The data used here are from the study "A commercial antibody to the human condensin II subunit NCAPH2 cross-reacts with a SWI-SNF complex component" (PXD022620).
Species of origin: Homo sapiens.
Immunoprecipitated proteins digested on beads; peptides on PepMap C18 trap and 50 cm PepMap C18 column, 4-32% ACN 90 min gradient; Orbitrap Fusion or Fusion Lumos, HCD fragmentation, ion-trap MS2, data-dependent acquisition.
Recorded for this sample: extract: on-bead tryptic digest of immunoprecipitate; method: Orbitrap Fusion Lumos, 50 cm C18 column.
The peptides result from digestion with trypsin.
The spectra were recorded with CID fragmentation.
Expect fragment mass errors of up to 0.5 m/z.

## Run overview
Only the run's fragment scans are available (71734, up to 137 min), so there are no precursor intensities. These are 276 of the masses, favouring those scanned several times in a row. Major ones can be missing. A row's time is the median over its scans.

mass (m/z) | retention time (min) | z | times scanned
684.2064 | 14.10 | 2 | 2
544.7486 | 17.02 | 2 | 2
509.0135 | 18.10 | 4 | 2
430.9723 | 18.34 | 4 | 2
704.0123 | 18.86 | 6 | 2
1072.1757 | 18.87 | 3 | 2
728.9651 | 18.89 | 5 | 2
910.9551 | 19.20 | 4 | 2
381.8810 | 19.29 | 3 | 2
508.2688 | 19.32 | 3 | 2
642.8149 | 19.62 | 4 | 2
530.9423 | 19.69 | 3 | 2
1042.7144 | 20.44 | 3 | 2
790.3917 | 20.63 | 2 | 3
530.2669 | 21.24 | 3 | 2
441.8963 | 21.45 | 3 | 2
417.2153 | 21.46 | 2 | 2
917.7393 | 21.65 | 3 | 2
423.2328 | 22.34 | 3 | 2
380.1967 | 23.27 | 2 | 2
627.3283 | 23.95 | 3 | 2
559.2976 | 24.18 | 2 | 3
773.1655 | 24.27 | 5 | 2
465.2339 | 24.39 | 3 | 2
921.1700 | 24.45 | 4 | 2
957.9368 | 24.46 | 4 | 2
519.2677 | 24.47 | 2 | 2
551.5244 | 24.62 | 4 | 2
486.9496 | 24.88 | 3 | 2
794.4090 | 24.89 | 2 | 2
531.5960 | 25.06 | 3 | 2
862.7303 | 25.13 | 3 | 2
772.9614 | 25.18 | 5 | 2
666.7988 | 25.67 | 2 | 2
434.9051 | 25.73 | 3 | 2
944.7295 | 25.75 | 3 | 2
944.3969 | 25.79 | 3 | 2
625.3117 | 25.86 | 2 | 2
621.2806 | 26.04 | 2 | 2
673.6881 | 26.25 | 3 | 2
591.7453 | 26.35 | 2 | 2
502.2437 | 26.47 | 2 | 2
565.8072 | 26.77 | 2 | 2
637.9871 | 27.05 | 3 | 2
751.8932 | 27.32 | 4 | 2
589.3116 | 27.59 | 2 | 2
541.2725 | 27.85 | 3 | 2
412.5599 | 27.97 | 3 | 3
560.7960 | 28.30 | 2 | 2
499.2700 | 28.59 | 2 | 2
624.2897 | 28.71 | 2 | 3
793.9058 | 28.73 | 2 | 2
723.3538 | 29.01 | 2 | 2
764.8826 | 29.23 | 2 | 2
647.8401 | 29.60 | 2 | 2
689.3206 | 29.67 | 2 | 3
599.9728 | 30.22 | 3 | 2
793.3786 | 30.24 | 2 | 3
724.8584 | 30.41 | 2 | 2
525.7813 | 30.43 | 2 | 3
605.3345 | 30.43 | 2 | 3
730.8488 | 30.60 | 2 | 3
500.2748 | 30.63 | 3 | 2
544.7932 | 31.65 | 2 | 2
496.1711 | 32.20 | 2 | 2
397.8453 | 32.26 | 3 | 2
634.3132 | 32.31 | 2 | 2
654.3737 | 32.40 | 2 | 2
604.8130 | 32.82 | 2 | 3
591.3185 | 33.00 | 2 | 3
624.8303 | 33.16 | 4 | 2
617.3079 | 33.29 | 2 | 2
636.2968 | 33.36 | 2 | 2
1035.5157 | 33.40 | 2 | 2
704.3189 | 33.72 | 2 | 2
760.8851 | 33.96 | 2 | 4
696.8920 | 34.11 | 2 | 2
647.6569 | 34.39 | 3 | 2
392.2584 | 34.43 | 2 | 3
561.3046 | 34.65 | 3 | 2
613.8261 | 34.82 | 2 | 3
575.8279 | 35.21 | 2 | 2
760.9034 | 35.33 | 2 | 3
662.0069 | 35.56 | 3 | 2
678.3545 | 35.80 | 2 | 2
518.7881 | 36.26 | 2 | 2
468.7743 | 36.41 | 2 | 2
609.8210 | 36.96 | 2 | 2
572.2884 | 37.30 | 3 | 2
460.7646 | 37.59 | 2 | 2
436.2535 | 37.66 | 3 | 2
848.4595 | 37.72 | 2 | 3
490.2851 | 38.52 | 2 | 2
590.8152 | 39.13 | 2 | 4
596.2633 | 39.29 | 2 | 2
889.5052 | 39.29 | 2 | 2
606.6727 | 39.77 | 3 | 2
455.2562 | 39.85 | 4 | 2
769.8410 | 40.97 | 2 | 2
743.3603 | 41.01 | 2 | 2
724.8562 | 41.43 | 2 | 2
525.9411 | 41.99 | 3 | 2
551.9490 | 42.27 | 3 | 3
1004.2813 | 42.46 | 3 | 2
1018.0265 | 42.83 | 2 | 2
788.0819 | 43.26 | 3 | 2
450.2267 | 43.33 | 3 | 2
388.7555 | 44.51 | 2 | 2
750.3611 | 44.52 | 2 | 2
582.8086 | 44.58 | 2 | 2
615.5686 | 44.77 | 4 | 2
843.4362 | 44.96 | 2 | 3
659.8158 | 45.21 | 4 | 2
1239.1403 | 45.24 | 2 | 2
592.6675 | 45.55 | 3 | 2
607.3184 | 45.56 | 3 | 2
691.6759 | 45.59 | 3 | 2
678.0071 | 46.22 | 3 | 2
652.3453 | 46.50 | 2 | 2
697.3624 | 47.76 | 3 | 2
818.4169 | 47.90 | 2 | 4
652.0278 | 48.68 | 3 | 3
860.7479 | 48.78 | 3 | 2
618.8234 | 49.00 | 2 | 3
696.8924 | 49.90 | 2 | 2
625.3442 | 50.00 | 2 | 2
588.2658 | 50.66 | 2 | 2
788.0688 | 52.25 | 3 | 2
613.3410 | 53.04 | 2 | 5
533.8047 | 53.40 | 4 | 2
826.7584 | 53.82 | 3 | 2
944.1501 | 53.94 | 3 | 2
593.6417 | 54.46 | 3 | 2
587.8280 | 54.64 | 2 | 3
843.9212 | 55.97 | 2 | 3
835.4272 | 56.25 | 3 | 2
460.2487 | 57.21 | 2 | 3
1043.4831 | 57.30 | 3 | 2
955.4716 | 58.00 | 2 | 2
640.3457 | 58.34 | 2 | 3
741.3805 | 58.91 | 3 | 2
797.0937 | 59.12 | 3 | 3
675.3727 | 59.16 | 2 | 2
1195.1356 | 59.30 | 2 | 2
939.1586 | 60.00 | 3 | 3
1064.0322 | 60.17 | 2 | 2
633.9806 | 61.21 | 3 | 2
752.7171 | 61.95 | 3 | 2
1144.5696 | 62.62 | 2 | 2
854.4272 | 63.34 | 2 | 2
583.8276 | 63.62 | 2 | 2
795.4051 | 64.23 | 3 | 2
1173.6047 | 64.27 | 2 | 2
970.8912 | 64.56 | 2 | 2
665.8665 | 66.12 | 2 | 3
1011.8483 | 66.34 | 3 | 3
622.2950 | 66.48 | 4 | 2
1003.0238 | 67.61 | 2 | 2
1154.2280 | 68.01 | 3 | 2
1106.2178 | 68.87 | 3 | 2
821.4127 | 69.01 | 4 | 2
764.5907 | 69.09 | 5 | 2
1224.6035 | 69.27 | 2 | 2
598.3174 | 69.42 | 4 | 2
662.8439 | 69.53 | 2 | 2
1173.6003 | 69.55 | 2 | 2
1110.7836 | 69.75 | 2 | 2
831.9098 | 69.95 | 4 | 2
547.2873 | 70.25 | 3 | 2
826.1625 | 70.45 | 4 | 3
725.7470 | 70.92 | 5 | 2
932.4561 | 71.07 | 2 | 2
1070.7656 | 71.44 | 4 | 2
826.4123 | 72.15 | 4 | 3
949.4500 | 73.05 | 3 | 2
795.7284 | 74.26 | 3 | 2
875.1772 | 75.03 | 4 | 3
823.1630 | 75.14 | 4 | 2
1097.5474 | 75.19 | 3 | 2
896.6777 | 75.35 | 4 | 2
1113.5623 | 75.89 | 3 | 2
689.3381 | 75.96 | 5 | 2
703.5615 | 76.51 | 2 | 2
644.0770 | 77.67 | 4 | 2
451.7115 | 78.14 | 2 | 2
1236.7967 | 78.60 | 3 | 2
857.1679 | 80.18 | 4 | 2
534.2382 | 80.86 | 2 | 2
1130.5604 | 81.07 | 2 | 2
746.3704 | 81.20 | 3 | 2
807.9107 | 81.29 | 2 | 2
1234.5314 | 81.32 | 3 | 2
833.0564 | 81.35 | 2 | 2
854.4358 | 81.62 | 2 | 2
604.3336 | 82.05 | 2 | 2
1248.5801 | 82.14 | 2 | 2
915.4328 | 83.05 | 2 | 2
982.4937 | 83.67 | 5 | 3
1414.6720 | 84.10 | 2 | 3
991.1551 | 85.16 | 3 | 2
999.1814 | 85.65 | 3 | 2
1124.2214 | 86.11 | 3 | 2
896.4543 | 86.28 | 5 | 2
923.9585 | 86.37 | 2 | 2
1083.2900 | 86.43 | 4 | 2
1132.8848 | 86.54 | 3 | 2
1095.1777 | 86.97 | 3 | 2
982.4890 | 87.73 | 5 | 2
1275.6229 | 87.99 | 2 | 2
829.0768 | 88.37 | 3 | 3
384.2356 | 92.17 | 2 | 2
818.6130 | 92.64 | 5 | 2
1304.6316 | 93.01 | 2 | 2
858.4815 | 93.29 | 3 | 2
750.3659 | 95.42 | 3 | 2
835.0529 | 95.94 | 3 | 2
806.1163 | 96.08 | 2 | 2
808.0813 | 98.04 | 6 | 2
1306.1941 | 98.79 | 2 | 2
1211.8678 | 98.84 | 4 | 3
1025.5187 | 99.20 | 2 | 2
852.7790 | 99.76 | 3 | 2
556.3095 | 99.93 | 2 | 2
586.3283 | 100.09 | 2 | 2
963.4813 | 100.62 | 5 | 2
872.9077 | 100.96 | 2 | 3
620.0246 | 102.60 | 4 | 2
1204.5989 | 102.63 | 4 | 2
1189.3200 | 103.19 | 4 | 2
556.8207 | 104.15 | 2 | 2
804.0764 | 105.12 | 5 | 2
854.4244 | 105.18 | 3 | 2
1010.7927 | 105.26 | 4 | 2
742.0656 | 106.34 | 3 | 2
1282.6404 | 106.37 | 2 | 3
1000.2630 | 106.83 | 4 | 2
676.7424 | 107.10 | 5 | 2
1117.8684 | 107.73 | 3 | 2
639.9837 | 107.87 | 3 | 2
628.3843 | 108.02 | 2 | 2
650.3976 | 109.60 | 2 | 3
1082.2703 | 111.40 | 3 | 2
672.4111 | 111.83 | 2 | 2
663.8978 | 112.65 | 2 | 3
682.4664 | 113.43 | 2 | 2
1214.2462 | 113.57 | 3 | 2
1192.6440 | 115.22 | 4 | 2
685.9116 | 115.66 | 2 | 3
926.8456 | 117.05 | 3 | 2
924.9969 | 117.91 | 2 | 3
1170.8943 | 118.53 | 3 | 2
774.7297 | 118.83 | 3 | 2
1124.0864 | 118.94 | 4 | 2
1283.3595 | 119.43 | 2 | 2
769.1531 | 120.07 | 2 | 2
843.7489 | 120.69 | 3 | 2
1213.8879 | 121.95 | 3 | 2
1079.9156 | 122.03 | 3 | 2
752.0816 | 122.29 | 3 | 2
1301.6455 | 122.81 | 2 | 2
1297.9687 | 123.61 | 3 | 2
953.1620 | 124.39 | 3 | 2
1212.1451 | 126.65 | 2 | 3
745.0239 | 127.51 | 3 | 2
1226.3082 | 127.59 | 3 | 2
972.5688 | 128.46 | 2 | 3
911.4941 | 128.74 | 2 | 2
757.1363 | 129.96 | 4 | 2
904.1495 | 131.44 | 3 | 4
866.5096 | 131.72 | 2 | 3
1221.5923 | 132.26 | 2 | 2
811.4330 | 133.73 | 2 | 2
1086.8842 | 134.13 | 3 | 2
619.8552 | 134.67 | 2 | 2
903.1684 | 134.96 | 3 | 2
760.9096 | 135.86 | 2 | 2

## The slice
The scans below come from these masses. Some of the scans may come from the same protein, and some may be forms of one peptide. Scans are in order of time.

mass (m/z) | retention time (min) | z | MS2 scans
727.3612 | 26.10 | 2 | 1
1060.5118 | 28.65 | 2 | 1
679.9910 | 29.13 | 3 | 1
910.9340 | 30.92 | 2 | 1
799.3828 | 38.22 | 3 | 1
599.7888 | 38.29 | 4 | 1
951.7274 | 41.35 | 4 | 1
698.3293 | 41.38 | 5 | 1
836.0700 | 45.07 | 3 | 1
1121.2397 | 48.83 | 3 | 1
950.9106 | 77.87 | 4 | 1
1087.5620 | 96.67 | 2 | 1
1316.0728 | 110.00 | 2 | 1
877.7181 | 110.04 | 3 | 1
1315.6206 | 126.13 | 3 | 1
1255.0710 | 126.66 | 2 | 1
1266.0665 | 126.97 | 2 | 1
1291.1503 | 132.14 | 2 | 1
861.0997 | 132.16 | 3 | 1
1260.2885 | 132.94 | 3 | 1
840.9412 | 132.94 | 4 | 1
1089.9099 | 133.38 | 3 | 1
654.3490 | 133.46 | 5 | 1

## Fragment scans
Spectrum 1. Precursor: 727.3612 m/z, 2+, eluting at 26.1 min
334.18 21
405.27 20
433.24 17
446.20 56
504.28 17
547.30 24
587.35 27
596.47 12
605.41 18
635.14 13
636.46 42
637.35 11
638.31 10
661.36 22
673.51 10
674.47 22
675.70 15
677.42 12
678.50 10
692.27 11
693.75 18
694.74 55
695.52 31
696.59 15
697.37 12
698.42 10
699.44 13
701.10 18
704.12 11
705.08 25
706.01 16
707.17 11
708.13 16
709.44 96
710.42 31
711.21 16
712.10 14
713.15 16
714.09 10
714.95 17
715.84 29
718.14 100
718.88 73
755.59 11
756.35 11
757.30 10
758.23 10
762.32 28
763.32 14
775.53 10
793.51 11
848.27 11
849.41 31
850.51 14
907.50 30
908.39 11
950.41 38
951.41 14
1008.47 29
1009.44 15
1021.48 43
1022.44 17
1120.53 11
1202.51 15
Proposed peptide: VYAVATSTNTPCAR
Confidence in the match: 90%
Not ruled out: nothing close
Ion assignments: b3 at 334.18 | a4 at 405.27 | b4 at 433.24 | y4 at 446.20 | b5 at 504.28 | y5 at 547.30 | b6-H2O at 587.35 | y12^2 at 596.47 | b6 at 605.41 | y6 at 661.36 | b7 at 692.27 | p-H2O^2 at 718.14 | y7 at 762.32 | y7+i at 763.32 | b8 at 793.51 | y8 at 849.41 | y8+i at 850.51 | b9 at 907.50 | b9+i at 908.39 | y9 at 950.41 | y9+i at 951.41 | b10 at 1008.47 | b10+i at 1009.44 | y10 at 1021.48 | y10+i at 1022.44 | y11 at 1120.53

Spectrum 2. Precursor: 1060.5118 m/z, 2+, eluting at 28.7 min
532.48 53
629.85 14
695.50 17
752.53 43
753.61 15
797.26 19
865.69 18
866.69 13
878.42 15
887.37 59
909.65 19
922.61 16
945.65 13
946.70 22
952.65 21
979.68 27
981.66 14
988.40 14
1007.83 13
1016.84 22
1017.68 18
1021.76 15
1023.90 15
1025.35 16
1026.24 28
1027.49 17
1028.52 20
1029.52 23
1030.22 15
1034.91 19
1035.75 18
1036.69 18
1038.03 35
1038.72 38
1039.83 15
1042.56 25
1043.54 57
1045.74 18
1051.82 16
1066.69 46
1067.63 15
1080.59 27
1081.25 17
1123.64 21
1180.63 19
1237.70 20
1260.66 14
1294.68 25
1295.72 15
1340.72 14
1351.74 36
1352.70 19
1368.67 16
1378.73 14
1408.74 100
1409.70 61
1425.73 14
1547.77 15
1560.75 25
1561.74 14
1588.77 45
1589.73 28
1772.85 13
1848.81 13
Proposed peptide: GNMPQR(me2)GGGGGGSGGIGYPYPR
Confidence in the match: 85%
Not ruled out: nothing close
Ion assignments: y4 at 532.48 | y5 or b6-NH3 at 695.50 | y6 at 752.53 | y6+i at 753.61 | y17^2 at 797.26 | y7 at 865.69 | y7+i at 866.69 | y19^2 at 909.65 | y8 at 922.61 | y9 at 979.68 | p-H2O^2 at 1051.82 | y10 at 1066.69 | y10+i at 1067.63 | y11 or b13-H2O at 1123.64 | y12 or b14-H2O at 1180.63 | y13 at 1237.70 | y14 at 1294.68 | y14+i at 1295.72 | a16 at 1340.72 | y15 at 1351.74 | y15+i at 1352.70 | b16 at 1368.67 | y16 at 1408.74 | y16+i at 1409.70 | b17 at 1425.73 | b18 at 1588.77 | b18+i at 1589.73 | b20 at 1848.81

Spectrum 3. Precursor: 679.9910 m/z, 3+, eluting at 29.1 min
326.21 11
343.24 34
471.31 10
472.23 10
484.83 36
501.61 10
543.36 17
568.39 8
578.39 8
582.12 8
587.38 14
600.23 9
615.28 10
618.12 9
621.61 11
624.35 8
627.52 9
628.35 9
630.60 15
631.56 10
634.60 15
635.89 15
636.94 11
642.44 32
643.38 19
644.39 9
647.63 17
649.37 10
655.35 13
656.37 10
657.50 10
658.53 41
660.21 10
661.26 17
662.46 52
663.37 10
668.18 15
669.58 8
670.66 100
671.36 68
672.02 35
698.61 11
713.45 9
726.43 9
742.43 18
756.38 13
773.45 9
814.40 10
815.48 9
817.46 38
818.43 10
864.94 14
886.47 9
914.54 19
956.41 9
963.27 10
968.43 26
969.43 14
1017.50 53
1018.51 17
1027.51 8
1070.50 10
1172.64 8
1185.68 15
Proposed peptide: LPVCSQQQGEPDLTEHEK
Confidence in the match: 90%
Not ruled out: nothing close
Ion assignments: y8^2 at 484.83 | b13^2 at 698.61 | y6 or b7 at 756.38 | y15^2 at 864.94 | y16^2 at 914.54 | y17^2 at 963.27 | y8 at 968.43 | y8+i at 969.43 | b10 at 1070.50

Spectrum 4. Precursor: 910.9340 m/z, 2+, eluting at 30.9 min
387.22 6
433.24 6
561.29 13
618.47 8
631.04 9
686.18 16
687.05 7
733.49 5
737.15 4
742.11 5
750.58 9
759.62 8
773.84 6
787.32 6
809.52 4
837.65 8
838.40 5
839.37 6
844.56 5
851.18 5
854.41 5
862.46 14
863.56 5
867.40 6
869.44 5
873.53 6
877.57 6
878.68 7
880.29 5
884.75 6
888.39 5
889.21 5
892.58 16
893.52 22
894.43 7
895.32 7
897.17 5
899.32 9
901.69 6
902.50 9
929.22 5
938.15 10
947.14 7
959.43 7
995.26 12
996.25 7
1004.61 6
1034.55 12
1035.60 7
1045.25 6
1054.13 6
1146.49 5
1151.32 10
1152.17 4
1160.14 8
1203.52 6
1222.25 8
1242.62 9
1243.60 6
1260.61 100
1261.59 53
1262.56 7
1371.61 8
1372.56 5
Proposed peptide: FGVEQPEGDEDLTKEK
Confidence in the match: 99%
Not ruled out: nothing close
Ion assignments: y3-NH3 at 387.22 | b4 at 433.24 | b5 at 561.29 | y5 at 618.47 | y11^2 at 631.04 | y6 at 733.49 | y13-H2O^2 at 750.58 | y13^2 at 759.62 | b7 at 787.32 | y15^2 at 837.65 | y7 at 862.46 | y7+i at 863.56 | b9 at 959.43 | y9 at 1034.55 | y9+i at 1035.60 | y10-NH3 at 1146.49 | b11 at 1203.52 | y11-H2O at 1242.62 | y11 at 1260.61 | y11+i at 1261.59 | y12-NH3 at 1371.61 | y12-NH3+i at 1372.56

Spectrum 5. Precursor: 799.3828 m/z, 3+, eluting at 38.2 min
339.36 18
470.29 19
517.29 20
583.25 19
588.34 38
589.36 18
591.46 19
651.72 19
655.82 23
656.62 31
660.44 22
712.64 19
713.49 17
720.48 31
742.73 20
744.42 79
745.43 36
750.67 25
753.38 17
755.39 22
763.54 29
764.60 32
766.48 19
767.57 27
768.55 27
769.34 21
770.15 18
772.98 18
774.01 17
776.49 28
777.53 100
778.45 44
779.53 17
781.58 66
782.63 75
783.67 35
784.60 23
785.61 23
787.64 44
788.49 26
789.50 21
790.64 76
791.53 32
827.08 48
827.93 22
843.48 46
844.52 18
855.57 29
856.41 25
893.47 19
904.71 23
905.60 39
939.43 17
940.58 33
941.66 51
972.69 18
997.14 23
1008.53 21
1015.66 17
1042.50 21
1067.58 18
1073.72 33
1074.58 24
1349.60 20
Proposed peptide: HIDCAHVYQNENEVGVAIQEK
Confidence in the match: 90%
Not ruled out: nothing close
Ion assignments: b6^2 at 339.36 | b8^2 at 470.29 | y4 at 517.29 | y5 at 588.34 | y5+i at 589.36 | b10^2 at 591.46 | b11^2 at 655.82 | y7 at 744.42 | y7+i at 745.43 | b13-H2O^2 at 768.55 | b7 at 776.49 | b13^2 at 777.53 | b14^2 at 827.08 | y8 at 843.48 | y8+i at 844.52 | b15^2 at 855.57 | b8 at 939.43 | b17^2 at 940.58 | y9 at 972.69 | b18^2 at 997.14 | b9 at 1067.58 | y19^2 at 1073.72

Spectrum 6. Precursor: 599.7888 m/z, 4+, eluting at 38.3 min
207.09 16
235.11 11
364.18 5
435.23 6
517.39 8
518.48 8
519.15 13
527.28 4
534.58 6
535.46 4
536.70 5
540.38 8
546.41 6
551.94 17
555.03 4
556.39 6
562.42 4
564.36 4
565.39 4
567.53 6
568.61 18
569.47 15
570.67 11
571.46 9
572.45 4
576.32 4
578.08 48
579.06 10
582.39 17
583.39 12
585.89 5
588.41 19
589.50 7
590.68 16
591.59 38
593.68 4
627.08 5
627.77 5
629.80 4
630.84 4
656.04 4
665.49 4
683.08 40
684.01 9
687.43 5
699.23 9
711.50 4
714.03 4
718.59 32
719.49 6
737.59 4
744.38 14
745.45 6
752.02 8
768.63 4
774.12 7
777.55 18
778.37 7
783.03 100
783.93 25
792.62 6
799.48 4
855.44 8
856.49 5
Same neutral mass as scan 5, at another charge and at about the same time. The peaks in common include that scan's b10^2, b13^2, b15^2, y4, y5 and y7.
Proposed peptide: HIDCAHVYQNENEVGVAIQEK
Confidence in the match: 90%
Not ruled out: nothing close
Ion assignments: b4^2 at 235.11 | y4 at 517.39 | b14^3 at 551.94 | b10-H2O^2 at 582.39 | y5 at 588.41 | y5+i at 589.50 | b10^2 at 591.59 | y12^2 at 665.49 | y6 at 687.43 | y7 at 744.38 | y7+i at 745.45 | b13^2 at 777.55 | b15^2 at 855.44

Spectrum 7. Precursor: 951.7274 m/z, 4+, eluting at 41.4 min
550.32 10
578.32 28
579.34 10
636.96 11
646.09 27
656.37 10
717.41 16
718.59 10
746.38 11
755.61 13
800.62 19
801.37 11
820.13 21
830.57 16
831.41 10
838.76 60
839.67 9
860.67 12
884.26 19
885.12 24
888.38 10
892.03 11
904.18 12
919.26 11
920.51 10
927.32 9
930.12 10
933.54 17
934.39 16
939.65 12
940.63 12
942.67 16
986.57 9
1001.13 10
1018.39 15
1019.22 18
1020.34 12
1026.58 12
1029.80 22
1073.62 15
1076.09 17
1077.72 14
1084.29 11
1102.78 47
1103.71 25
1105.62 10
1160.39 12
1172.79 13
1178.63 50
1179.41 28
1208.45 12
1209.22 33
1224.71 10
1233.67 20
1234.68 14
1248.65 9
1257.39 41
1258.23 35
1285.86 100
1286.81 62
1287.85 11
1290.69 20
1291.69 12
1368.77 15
Proposed peptide: NRPPLPAGTNSKGPPDFSSDEEREPTPVLGSGAAAAGR at M+1
Confidence in the match: 90%
Not ruled out: nothing close
Ion assignments: b5 at 578.32 | b5+i at 579.34 | b13^2 at 646.09 | y9 at 717.41 | y9+i at 718.59 | b7 at 746.38 | y16^2 at 755.61 | y17^2 at 820.13 | y10 at 830.57 | y10+i at 831.41 | y25^3 at 838.76 | b10 or b20^2 at 1018.39 | y12 at 1026.58 | y22^2 at 1102.78 | b11 at 1105.62 | y23^2 at 1160.39 | y36^3 at 1178.63 | y14 at 1224.71 | b12 at 1233.67 | b12+i at 1234.68 | y25^2 at 1257.39 | y26^2 at 1285.86 | b13 at 1290.69 | b13+i at 1291.69

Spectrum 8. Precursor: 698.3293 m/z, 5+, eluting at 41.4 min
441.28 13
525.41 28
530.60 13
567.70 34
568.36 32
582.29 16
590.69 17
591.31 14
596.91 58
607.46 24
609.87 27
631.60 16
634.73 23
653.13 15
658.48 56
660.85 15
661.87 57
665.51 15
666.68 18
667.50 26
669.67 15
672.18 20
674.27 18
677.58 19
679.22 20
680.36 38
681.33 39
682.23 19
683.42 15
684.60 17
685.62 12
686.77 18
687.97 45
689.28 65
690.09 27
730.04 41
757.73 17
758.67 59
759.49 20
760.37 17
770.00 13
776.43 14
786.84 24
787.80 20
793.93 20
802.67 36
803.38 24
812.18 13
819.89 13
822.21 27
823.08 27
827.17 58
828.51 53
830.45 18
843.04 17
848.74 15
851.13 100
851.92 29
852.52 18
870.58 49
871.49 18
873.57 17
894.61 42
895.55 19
Proposed peptide: LGHAGGNQSDASHLLNQSGGAGEDCQIFSTPGHPK
Confidence in the match: 90%
Not ruled out: nothing close
Ion assignments: y17^3 or b17^3 at 567.70 | y18^3 or b18^3 at 596.91 | b21^3 at 658.48 | b15^2 or y13^2 at 730.04 | y17^2 or b17^2 at 851.13 | y8 at 870.58 | y8+i at 871.49 | y18^2 or b18^2 at 894.61

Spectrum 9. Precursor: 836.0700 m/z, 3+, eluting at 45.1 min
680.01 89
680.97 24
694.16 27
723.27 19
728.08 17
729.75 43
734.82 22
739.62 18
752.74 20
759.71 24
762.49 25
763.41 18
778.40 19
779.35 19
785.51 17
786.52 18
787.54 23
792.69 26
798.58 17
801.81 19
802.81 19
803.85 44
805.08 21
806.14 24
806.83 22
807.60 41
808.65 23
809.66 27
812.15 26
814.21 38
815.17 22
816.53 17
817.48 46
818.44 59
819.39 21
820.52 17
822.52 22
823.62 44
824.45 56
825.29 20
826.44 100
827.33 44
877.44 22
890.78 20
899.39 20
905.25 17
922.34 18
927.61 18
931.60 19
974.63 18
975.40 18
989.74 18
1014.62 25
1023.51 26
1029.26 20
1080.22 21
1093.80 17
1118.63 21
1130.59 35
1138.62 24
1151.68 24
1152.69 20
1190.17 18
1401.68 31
Proposed peptide: KTQTVCNFTDGALVQHQEWDGK at M+1
Confidence in the match: 45%
Not ruled out: nothing close
Ion assignments: b19^3 at 729.75 | y6 at 762.49 | y14^2 at 792.69 | b15^2 at 803.85 | y7 at 899.39 | y17^2 at 974.63 | b9 at 1023.51 | b10 or y20^2 at 1138.62 | b20^2 at 1151.68

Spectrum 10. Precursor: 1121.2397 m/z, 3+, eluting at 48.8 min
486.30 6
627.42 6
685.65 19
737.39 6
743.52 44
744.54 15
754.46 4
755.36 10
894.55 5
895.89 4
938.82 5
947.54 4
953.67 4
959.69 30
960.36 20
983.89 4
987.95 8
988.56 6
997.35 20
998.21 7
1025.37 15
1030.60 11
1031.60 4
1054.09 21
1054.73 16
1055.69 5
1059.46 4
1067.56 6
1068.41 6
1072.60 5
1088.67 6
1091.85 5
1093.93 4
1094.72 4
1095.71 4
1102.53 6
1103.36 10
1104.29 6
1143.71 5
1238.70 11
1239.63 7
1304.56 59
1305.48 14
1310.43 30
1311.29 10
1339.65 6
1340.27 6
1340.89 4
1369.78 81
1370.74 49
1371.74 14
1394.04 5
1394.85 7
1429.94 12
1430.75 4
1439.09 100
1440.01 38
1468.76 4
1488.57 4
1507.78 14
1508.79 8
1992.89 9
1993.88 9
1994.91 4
Proposed peptide: SDSPVPTAPTSGGPKPSTASAVPELATDPELEKK
Confidence in the match: 90%
Not ruled out: nothing close
Ion assignments: b5 at 486.30 | y12^2 at 685.65 | b8-H2O at 737.39 | y6 at 743.52 | y6+i at 744.54 | b8 at 755.36 | b21^2 at 947.54 | y8 or y29^3 at 959.69 | b22-H2O^2 at 987.95 | b22^2 at 997.35 | y31^3 at 1025.37 | y9 at 1030.60 | y9+i at 1031.60 | y32^3 at 1054.09 | y10 at 1143.71 | y26^2 at 1304.56 | b28^2 at 1310.43 | y27^2 at 1339.65 | y12 at 1369.78 | y12+i at 1370.74 | y29-H2O^2 at 1429.94 | y29^2 at 1439.09 | y13 at 1468.76 | y30^2 at 1488.57 | b22 at 1992.89 | b22+i at 1993.88

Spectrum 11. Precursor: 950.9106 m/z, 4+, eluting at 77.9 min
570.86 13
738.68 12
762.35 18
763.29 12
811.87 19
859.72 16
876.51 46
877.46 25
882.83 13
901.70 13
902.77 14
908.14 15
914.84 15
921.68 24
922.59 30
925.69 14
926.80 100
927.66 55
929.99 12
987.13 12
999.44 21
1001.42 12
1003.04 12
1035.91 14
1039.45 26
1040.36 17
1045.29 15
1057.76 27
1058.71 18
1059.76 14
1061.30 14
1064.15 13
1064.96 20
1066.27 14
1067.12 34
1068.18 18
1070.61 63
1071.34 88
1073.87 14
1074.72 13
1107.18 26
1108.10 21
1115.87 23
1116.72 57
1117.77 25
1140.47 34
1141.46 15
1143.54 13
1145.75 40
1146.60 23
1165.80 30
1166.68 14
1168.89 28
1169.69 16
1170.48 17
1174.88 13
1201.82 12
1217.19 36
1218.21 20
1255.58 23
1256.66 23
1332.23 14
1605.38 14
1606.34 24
Proposed peptide: not identified

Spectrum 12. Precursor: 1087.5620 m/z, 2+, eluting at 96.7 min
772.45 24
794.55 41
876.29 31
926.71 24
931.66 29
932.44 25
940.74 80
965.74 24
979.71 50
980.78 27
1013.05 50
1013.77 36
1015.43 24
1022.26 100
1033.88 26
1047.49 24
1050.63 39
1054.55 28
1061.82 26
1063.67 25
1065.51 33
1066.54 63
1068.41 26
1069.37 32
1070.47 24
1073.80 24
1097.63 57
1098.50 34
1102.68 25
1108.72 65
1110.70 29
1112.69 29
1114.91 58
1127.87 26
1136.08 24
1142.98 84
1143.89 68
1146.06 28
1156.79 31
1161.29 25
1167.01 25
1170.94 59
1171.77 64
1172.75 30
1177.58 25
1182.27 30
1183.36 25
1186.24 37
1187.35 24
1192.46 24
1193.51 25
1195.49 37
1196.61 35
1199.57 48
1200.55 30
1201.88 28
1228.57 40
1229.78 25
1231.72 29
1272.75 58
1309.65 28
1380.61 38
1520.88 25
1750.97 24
Proposed peptide: KTPIQILGQEPDAEMVEYL
Confidence in the match: 85%
Not ruled out: nothing close
Ion assignments: b7 at 794.55 | b17^2 at 940.74 | b9 at 979.71 | b9+i at 980.78 | b18^2 at 1022.26 | y9 at 1066.54 | b10 at 1108.72 | y10-H2O at 1177.58 | y10 at 1195.49 | y10+i at 1196.61 | y12 at 1380.61 | b14 at 1520.88 | b16 at 1750.97

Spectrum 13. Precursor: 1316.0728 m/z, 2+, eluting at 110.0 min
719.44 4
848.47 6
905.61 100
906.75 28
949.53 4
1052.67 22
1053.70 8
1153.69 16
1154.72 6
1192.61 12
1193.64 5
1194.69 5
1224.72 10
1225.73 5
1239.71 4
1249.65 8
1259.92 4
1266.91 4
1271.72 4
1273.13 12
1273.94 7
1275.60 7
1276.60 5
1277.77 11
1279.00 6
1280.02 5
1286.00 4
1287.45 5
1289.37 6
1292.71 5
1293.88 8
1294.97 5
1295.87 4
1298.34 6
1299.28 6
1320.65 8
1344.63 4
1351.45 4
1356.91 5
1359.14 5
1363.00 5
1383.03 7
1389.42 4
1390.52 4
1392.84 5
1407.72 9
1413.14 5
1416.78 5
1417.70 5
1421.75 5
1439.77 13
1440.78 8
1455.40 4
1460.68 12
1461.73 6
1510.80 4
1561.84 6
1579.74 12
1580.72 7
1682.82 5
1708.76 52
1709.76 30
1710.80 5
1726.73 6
Proposed peptide: [+42.0106]-ADDLDFETGDAGASATFPMQCSALR
Confidence in the match: 90%
Not ruled out: nothing close
Ion assignments: b6 at 719.44 | b7 at 848.47 | y8 at 905.61 | y8+i at 906.75 | b8 at 949.53 | y9 at 1052.67 | y9+i at 1053.70 | y10 at 1153.69 | y10+i at 1154.72 | b11 at 1192.61 | b11+i at 1193.64 | y11 at 1224.72 | y11+i at 1225.73 | b12 at 1249.65 | a13 at 1292.71 | b13 at 1320.65 | b14 at 1407.72 | y14-H2O at 1421.75 | y14 at 1439.77 | y14+i at 1440.78 | b15-H2O at 1460.68 | b15-H2O+i at 1461.73 | y15 at 1510.80 | b16-H2O at 1561.84 | b16 at 1579.74 | b16+i at 1580.72 | y17 at 1682.82 | b17-H2O at 1708.76 | b17-H2O+i at 1709.76 | b17 at 1726.73

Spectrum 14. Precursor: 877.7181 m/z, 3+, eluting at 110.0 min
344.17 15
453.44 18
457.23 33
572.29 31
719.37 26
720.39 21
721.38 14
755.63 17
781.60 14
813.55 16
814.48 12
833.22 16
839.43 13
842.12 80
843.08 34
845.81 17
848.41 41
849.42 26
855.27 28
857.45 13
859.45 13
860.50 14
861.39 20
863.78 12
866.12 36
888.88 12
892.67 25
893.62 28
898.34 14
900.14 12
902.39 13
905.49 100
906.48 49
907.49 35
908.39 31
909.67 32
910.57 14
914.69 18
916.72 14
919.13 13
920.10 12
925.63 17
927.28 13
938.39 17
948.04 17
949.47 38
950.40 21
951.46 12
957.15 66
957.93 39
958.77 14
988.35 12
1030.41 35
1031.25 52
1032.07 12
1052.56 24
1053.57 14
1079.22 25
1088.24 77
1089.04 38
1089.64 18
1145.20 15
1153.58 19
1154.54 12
The same neutral mass as scan 13, in a different charge state and at about the same time. The peaks in common include scan 13's b6, b7, b8, y8, y9 and y10.
Proposed peptide: [+42.0106]-ADDLDFETGDAGASATFPMQCSALR
Confidence in the match: 90%
Not ruled out: nothing close
Ion assignments: b3 at 344.17 | y8^2 at 453.44 | b4 at 457.23 | b5 at 572.29 | b6 at 719.37 | b16-H2O^2 at 781.60 | y16^2 at 813.55 | y17^2 at 842.12 | b7 at 848.41 | b7+i at 849.42 | y18^2 at 892.67 | y8 at 905.49 | y8+i at 906.48 | b8 at 949.47 | b8+i at 950.40 | y19^2 at 957.15 | y20^2 at 1030.41 | y9 at 1052.56 | y9+i at 1053.57 | y21^2 at 1088.24 | y10 at 1153.58 | y10+i at 1154.54

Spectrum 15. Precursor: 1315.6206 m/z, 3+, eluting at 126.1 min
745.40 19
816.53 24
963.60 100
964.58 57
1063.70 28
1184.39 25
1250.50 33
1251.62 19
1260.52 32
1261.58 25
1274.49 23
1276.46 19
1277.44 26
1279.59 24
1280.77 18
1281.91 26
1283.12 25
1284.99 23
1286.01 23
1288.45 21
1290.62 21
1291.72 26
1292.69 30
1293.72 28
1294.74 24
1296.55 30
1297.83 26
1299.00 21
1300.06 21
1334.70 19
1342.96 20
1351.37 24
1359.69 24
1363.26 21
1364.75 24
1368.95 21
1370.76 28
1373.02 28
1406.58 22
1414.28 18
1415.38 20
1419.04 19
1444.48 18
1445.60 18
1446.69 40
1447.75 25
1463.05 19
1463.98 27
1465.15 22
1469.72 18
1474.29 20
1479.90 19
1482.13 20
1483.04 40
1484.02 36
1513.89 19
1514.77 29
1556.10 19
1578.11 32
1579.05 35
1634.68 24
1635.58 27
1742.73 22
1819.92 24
Proposed peptide: EDSTMILQTGQEIMELDTSGFATQGPTVFAGNIGDNR at M+1
Confidence in the match: 80%
Not ruled out: nothing close
Ion assignments: y7 at 745.40 | y8 at 816.53 | y9 at 963.60 | y9+i at 964.58 | y23^2 at 1184.39 | b23^2 at 1250.50 | y12 at 1260.52 | y12+i at 1261.58 | b25^2 at 1342.96 | y26^2 at 1370.76 | b13 at 1446.69 | b13+i at 1447.75 | y29^2 at 1513.89 | y30^2 at 1578.11 | y31^2 at 1634.68 | b33^2 at 1742.73 | b16 at 1819.92

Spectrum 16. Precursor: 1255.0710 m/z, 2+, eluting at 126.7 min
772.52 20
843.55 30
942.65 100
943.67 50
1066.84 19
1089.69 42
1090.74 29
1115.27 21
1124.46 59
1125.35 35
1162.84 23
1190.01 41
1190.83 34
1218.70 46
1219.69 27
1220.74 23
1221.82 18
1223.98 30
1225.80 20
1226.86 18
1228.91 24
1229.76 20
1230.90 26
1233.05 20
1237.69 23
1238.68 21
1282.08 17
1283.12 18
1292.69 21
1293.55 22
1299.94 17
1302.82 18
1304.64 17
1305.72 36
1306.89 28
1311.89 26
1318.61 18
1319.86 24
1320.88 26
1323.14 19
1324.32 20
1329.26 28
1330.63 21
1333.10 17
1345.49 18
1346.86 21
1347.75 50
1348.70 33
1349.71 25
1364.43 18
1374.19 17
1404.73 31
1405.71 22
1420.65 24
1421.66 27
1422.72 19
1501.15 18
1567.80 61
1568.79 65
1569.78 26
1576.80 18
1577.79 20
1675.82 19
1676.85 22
Proposed peptide: DKPSGDTAAVFEEGGDVDDLLDMI
Confidence in the match: 99%
Not ruled out: nothing close
Ion assignments: b8 at 772.52 | b9 at 843.55 | b10 at 942.65 | b10+i at 943.67 | b11 at 1089.69 | b11+i at 1090.74 | b12 at 1218.70 | b12+i at 1219.69 | b13-NH3 at 1330.63 | b13 at 1347.75 | b13+i at 1348.70 | b14 at 1404.73 | b14+i at 1405.71 | y13 at 1420.65 | y14 at 1567.80 | y14+i at 1568.79 | b16 at 1576.80 | b16+i at 1577.79 | b17 at 1675.82 | b17+i at 1676.85

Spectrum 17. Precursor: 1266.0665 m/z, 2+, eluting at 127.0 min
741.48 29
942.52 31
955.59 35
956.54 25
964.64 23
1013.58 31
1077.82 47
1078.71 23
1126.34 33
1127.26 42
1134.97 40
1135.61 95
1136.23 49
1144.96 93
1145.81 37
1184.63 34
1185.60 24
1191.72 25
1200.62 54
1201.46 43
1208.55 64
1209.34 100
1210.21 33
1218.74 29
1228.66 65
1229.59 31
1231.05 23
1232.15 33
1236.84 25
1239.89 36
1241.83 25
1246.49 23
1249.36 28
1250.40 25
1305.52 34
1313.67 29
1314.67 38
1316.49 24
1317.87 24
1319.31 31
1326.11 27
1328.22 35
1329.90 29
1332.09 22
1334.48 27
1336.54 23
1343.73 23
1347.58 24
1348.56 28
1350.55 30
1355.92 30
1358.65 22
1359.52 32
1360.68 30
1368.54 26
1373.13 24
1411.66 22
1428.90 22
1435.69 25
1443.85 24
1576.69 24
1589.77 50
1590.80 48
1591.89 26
Proposed peptide: no confident match

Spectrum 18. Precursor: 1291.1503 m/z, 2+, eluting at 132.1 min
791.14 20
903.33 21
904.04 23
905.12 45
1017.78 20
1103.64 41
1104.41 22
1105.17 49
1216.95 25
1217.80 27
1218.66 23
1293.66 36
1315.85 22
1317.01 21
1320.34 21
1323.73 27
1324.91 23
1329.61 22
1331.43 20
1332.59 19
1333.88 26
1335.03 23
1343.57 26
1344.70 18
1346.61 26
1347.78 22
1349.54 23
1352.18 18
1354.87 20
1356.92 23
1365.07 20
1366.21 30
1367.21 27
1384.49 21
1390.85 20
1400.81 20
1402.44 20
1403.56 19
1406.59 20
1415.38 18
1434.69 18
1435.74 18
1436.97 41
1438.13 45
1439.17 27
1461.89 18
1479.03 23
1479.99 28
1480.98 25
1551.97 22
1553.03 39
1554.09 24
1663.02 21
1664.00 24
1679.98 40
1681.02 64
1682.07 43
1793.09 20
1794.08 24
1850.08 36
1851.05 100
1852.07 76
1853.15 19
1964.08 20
Proposed peptide: NDFQLIGIQDGYLSLLQ(deam)DSGEVR
Confidence in the match: 50%
Not ruled out: NDFQLIGIQ(deam)DGYLSLLQDSGEVR (15%); NDFQLIGIQDGYLSLLQDSGEVR at M+1 (10%)
Ion assignments under the best match: y9 at 1017.78 | y11 at 1217.80 | y11+i at 1218.66 | y13 at 1438.13 | y13+i at 1439.17 | y14 at 1553.03 | y14+i at 1554.09 | y15-NH3 at 1664.00 | y15 at 1681.02 | y15+i at 1682.07 | y16 at 1794.08 | y17 at 1851.05 | y17+i at 1852.07 | y18 at 1964.08

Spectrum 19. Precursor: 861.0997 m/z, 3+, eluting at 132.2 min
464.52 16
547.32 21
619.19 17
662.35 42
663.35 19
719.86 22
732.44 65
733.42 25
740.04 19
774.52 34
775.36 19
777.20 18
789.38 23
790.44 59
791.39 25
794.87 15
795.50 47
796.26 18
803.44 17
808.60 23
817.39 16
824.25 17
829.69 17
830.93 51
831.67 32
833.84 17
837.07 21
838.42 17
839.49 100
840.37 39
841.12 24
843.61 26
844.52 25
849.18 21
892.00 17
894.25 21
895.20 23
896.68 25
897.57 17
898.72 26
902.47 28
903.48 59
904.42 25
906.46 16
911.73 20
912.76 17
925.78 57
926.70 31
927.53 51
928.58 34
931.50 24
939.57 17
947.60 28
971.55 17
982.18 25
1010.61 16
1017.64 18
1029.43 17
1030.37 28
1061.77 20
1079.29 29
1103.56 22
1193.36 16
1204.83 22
Proposed peptide: N(deam)DFQLIGIQDGYLSLLQDSGEVR
Confidence in the match: 60%
Not ruled out: NDFQ(deam)LIGIQDGYLSLLQDSGEVR (25%)
Ion assignments under the best match: y5 at 547.32 | y6 at 662.35 | y6+i at 663.35 | b6 at 732.44 | b6+i at 733.42 | b13^2 at 740.04 | b14-H2O^2 at 774.52 | b7 at 789.38 | y7 at 790.44 | y7+i at 791.39 | b15-H2O^2 at 830.93 | b16^2 at 896.68 | b8 at 902.47 | y8 at 903.48 | y8+i at 904.42 | y17^2 at 925.78 | y18^2 at 982.18 | b19^2 at 1061.77 | y10 at 1103.56

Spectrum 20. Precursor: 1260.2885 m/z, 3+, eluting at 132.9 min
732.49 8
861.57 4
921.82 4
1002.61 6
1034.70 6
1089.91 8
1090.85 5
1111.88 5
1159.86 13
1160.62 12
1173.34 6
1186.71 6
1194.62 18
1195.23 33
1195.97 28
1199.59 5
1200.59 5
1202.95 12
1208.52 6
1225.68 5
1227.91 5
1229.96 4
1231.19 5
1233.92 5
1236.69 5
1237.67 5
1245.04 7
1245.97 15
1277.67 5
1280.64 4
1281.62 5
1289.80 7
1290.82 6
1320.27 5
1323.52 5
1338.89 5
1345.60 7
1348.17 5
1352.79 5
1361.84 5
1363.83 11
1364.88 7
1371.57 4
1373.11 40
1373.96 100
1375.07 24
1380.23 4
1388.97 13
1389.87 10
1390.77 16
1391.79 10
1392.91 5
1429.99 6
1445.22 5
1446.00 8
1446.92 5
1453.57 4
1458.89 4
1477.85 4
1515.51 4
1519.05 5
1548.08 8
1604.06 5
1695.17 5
Proposed peptide: VDDEILGFISEATPLGGIQAASTESCNQQLDLALCR at M+1
Confidence in the match: 85%
Not ruled out: nothing close
Ion assignments: a8 at 861.57 | b9 at 1002.61 | y23^2 at 1194.62 | b12 at 1289.80 | b12+i at 1290.82 | y12 at 1363.83 | y12+i at 1364.88 | y27^2 at 1388.97 | b13 at 1390.77 | b13+i at 1391.79 | y29^2 at 1519.05 | y31^2 at 1604.06

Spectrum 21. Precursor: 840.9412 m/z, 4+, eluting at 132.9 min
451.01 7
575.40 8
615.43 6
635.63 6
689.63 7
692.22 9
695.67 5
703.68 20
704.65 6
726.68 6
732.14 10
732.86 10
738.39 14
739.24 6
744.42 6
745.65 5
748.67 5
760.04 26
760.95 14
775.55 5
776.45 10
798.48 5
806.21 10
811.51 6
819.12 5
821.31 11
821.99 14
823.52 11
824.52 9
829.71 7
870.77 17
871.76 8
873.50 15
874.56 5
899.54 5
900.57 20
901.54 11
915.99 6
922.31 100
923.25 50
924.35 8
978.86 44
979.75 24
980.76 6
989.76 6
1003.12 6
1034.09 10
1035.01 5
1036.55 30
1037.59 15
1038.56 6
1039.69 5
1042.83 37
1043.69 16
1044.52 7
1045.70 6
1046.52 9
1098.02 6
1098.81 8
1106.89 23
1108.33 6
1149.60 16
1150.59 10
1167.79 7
Proposed peptide: ILQMEEEYIQQLCEDIIQLKPDVVITEK
Confidence in the match: 90%
Not ruled out: nothing close
Ion assignments: b5 at 615.43 | y12^2 at 692.22 | y19^3 at 738.39 | b6 at 744.42 | y14^2 at 806.21 | y15^2 at 870.77 | b7 at 873.50 | b7+i at 874.56 | y8 at 900.57 | y8+i at 901.54 | y16^2 at 922.31 | y17^2 at 978.86 | b8 at 1036.55 | b8+i at 1037.59 | y18^2 at 1042.83 | b17^2 at 1046.52 | y19^2 at 1106.89 | b9 at 1149.60 | b9+i at 1150.59

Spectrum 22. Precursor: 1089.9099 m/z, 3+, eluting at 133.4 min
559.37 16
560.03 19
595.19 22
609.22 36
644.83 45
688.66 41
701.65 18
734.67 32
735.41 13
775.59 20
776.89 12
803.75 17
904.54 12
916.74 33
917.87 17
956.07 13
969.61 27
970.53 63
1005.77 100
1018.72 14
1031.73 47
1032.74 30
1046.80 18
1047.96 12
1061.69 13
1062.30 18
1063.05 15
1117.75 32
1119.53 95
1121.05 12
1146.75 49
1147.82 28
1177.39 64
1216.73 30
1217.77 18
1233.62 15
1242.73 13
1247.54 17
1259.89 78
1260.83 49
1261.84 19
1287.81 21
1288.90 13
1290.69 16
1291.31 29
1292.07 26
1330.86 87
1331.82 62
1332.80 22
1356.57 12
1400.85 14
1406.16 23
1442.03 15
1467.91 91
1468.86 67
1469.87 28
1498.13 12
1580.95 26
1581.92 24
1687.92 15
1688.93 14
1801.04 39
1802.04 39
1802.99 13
Proposed peptide: VFAARDDEAAAVALSSLIHALDDLDMVAIVR
Confidence in the match: 99%
Not ruled out: nothing close
Ion assignments: b12^2 at 609.22 | y6 at 688.66 | y13^2 at 734.67 | b7 at 775.59 | b8 at 904.54 | y8 at 916.74 | y8+i at 917.87 | b19^2 at 969.61 | y9 at 1031.73 | y9+i at 1032.74 | b21^2 at 1061.69 | b11 at 1117.75 | b22^2 at 1119.53 | y10 at 1146.75 | y10+i at 1147.82 | b12 at 1216.73 | b12+i at 1217.77 | b24^2 at 1233.62 | y11-NH3 at 1242.73 | y24^2 at 1247.54 | y11 at 1259.89 | y11+i at 1260.83 | b13 at 1287.81 | b13+i at 1288.90 | b25^2 at 1290.69 | y12 at 1330.86 | y12+i at 1331.82 | b26^2 at 1356.57 | b14 at 1400.85 | b27^2 at 1406.16 | y13 at 1467.91 | y13+i at 1468.86 | b29^2 at 1498.13 | y14 at 1580.95 | y14+i at 1581.92 | b17 at 1687.92 | b17+i at 1688.93 | b18 at 1801.04 | b18+i at 1802.04

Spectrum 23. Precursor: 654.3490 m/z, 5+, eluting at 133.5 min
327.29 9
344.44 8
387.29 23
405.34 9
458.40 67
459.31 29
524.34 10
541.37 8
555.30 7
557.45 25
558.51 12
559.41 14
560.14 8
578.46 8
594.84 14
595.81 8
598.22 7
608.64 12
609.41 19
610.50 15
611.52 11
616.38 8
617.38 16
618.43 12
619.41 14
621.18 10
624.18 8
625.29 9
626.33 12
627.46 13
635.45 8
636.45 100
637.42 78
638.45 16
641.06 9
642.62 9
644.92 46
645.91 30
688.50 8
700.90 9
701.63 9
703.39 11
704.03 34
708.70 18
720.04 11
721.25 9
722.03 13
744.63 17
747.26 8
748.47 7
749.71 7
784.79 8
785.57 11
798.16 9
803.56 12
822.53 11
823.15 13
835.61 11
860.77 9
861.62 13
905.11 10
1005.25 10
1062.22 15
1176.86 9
Proposed peptide: VFAARDDEAAAVALSSLIHALDDLDMVAIVR
Confidence in the match: 90%
Not ruled out: nothing close
Ion assignments: y3 at 387.29 | y4 at 458.40 | y5 at 557.45 | y5+i at 558.51 | y6 at 688.50 | b14^2 at 700.90 | b15^2 at 744.63 | y7 at 803.56 | b17-H2O^2 at 835.61 | b20^2 at 1005.25 | b23^2 at 1176.86

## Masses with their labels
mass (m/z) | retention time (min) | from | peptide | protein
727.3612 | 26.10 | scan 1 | VYAVATSTNTPCAR | CPSF1
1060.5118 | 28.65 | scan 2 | GNMPQR(me2)GGGGGGSGGIGYPYPR | HNRNPU
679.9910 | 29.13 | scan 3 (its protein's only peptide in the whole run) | LPVCSQQQGEPDLTEHEK | CCDC97 (rests on one peptide)
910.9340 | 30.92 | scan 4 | FGVEQPEGDEDLTKEK | POLR2A
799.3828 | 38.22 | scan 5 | HIDCAHVYQNENEVGVAIQEK | AKR1B1
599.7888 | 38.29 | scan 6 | HIDCAHVYQNENEVGVAIQEK | AKR1B1
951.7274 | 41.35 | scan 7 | NRPPLPAGTNSKGPPDFSSDEEREPTPVLGSGAAAAGR at M+1 | TMPO
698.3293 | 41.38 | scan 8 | LGHAGGNQSDASHLLNQSGGAGEDCQIFSTPGHPK | RBM27
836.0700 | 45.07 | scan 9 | KTQTVCNFTDGALVQHQEWDGK at M+1 (only a guess) | FABP5, if the peptide is right
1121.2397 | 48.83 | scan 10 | SDSPVPTAPTSGGPKPSTASAVPELATDPELEKK | METTL3
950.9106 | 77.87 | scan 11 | unassigned | -
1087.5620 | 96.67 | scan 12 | KTPIQILGQEPDAEMVEYL | AMOT
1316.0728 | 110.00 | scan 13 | [+42.0106]-ADDLDFETGDAGASATFPMQCSALR | EIF5A (or a close relative)
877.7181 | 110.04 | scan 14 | [+42.0106]-ADDLDFETGDAGASATFPMQCSALR | EIF5A (or a close relative)
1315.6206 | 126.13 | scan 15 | EDSTMILQTGQEIMELDTSGFATQGPTVFAGNIGDNR at M+1 (uncertain) | CPSF1, if the peptide is right
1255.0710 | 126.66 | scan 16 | DKPSGDTAAVFEEGGDVDDLLDMI | XRCC5
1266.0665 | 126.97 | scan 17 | unassigned | -
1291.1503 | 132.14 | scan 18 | NDFQLIGIQDGYLSLLQ(deam)DSGEVR (uncertain) | EIF5A, if the peptide is right
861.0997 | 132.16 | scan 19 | N(deam)DFQLIGIQDGYLSLLQDSGEVR (site uncertain) | EIF5A
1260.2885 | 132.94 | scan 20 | VDDEILGFISEATPLGGIQAASTESCNQQLDLALCR at M+1 | TMPO
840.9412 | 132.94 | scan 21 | ILQMEEEYIQQLCEDIIQLKPDVVITEK | CCT3
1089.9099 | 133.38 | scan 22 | VFAARDDEAAAVALSSLIHALDDLDMVAIVR | XRCC5
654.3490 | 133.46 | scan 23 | VFAARDDEAAAVALSSLIHALDDLDMVAIVR | XRCC5

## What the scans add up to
- Scans 7 and 20: 2 peptides of Lamina-associated polypeptide 2, isoform alpha (TMPO, P42166). These scans cover residues 49-86 and 536-571 of its 694 residues.
- Scans 13, 14 and 19: 2 peptides of Eukaryotic translation initiation factor 5A-1 (EIF5A, P63241). These scans cover residues 2-26 and 87-109 of its 154 residues. 1 of the peptides could also come from a close relative. Scan 18 may belong here too.
- Scans 16, 22 and 23: 2 peptides of X-ray repair cross-complementing protein 5 (XRCC5, P13010). These scans cover residues 364-394 and 709-732 of its 732 residues.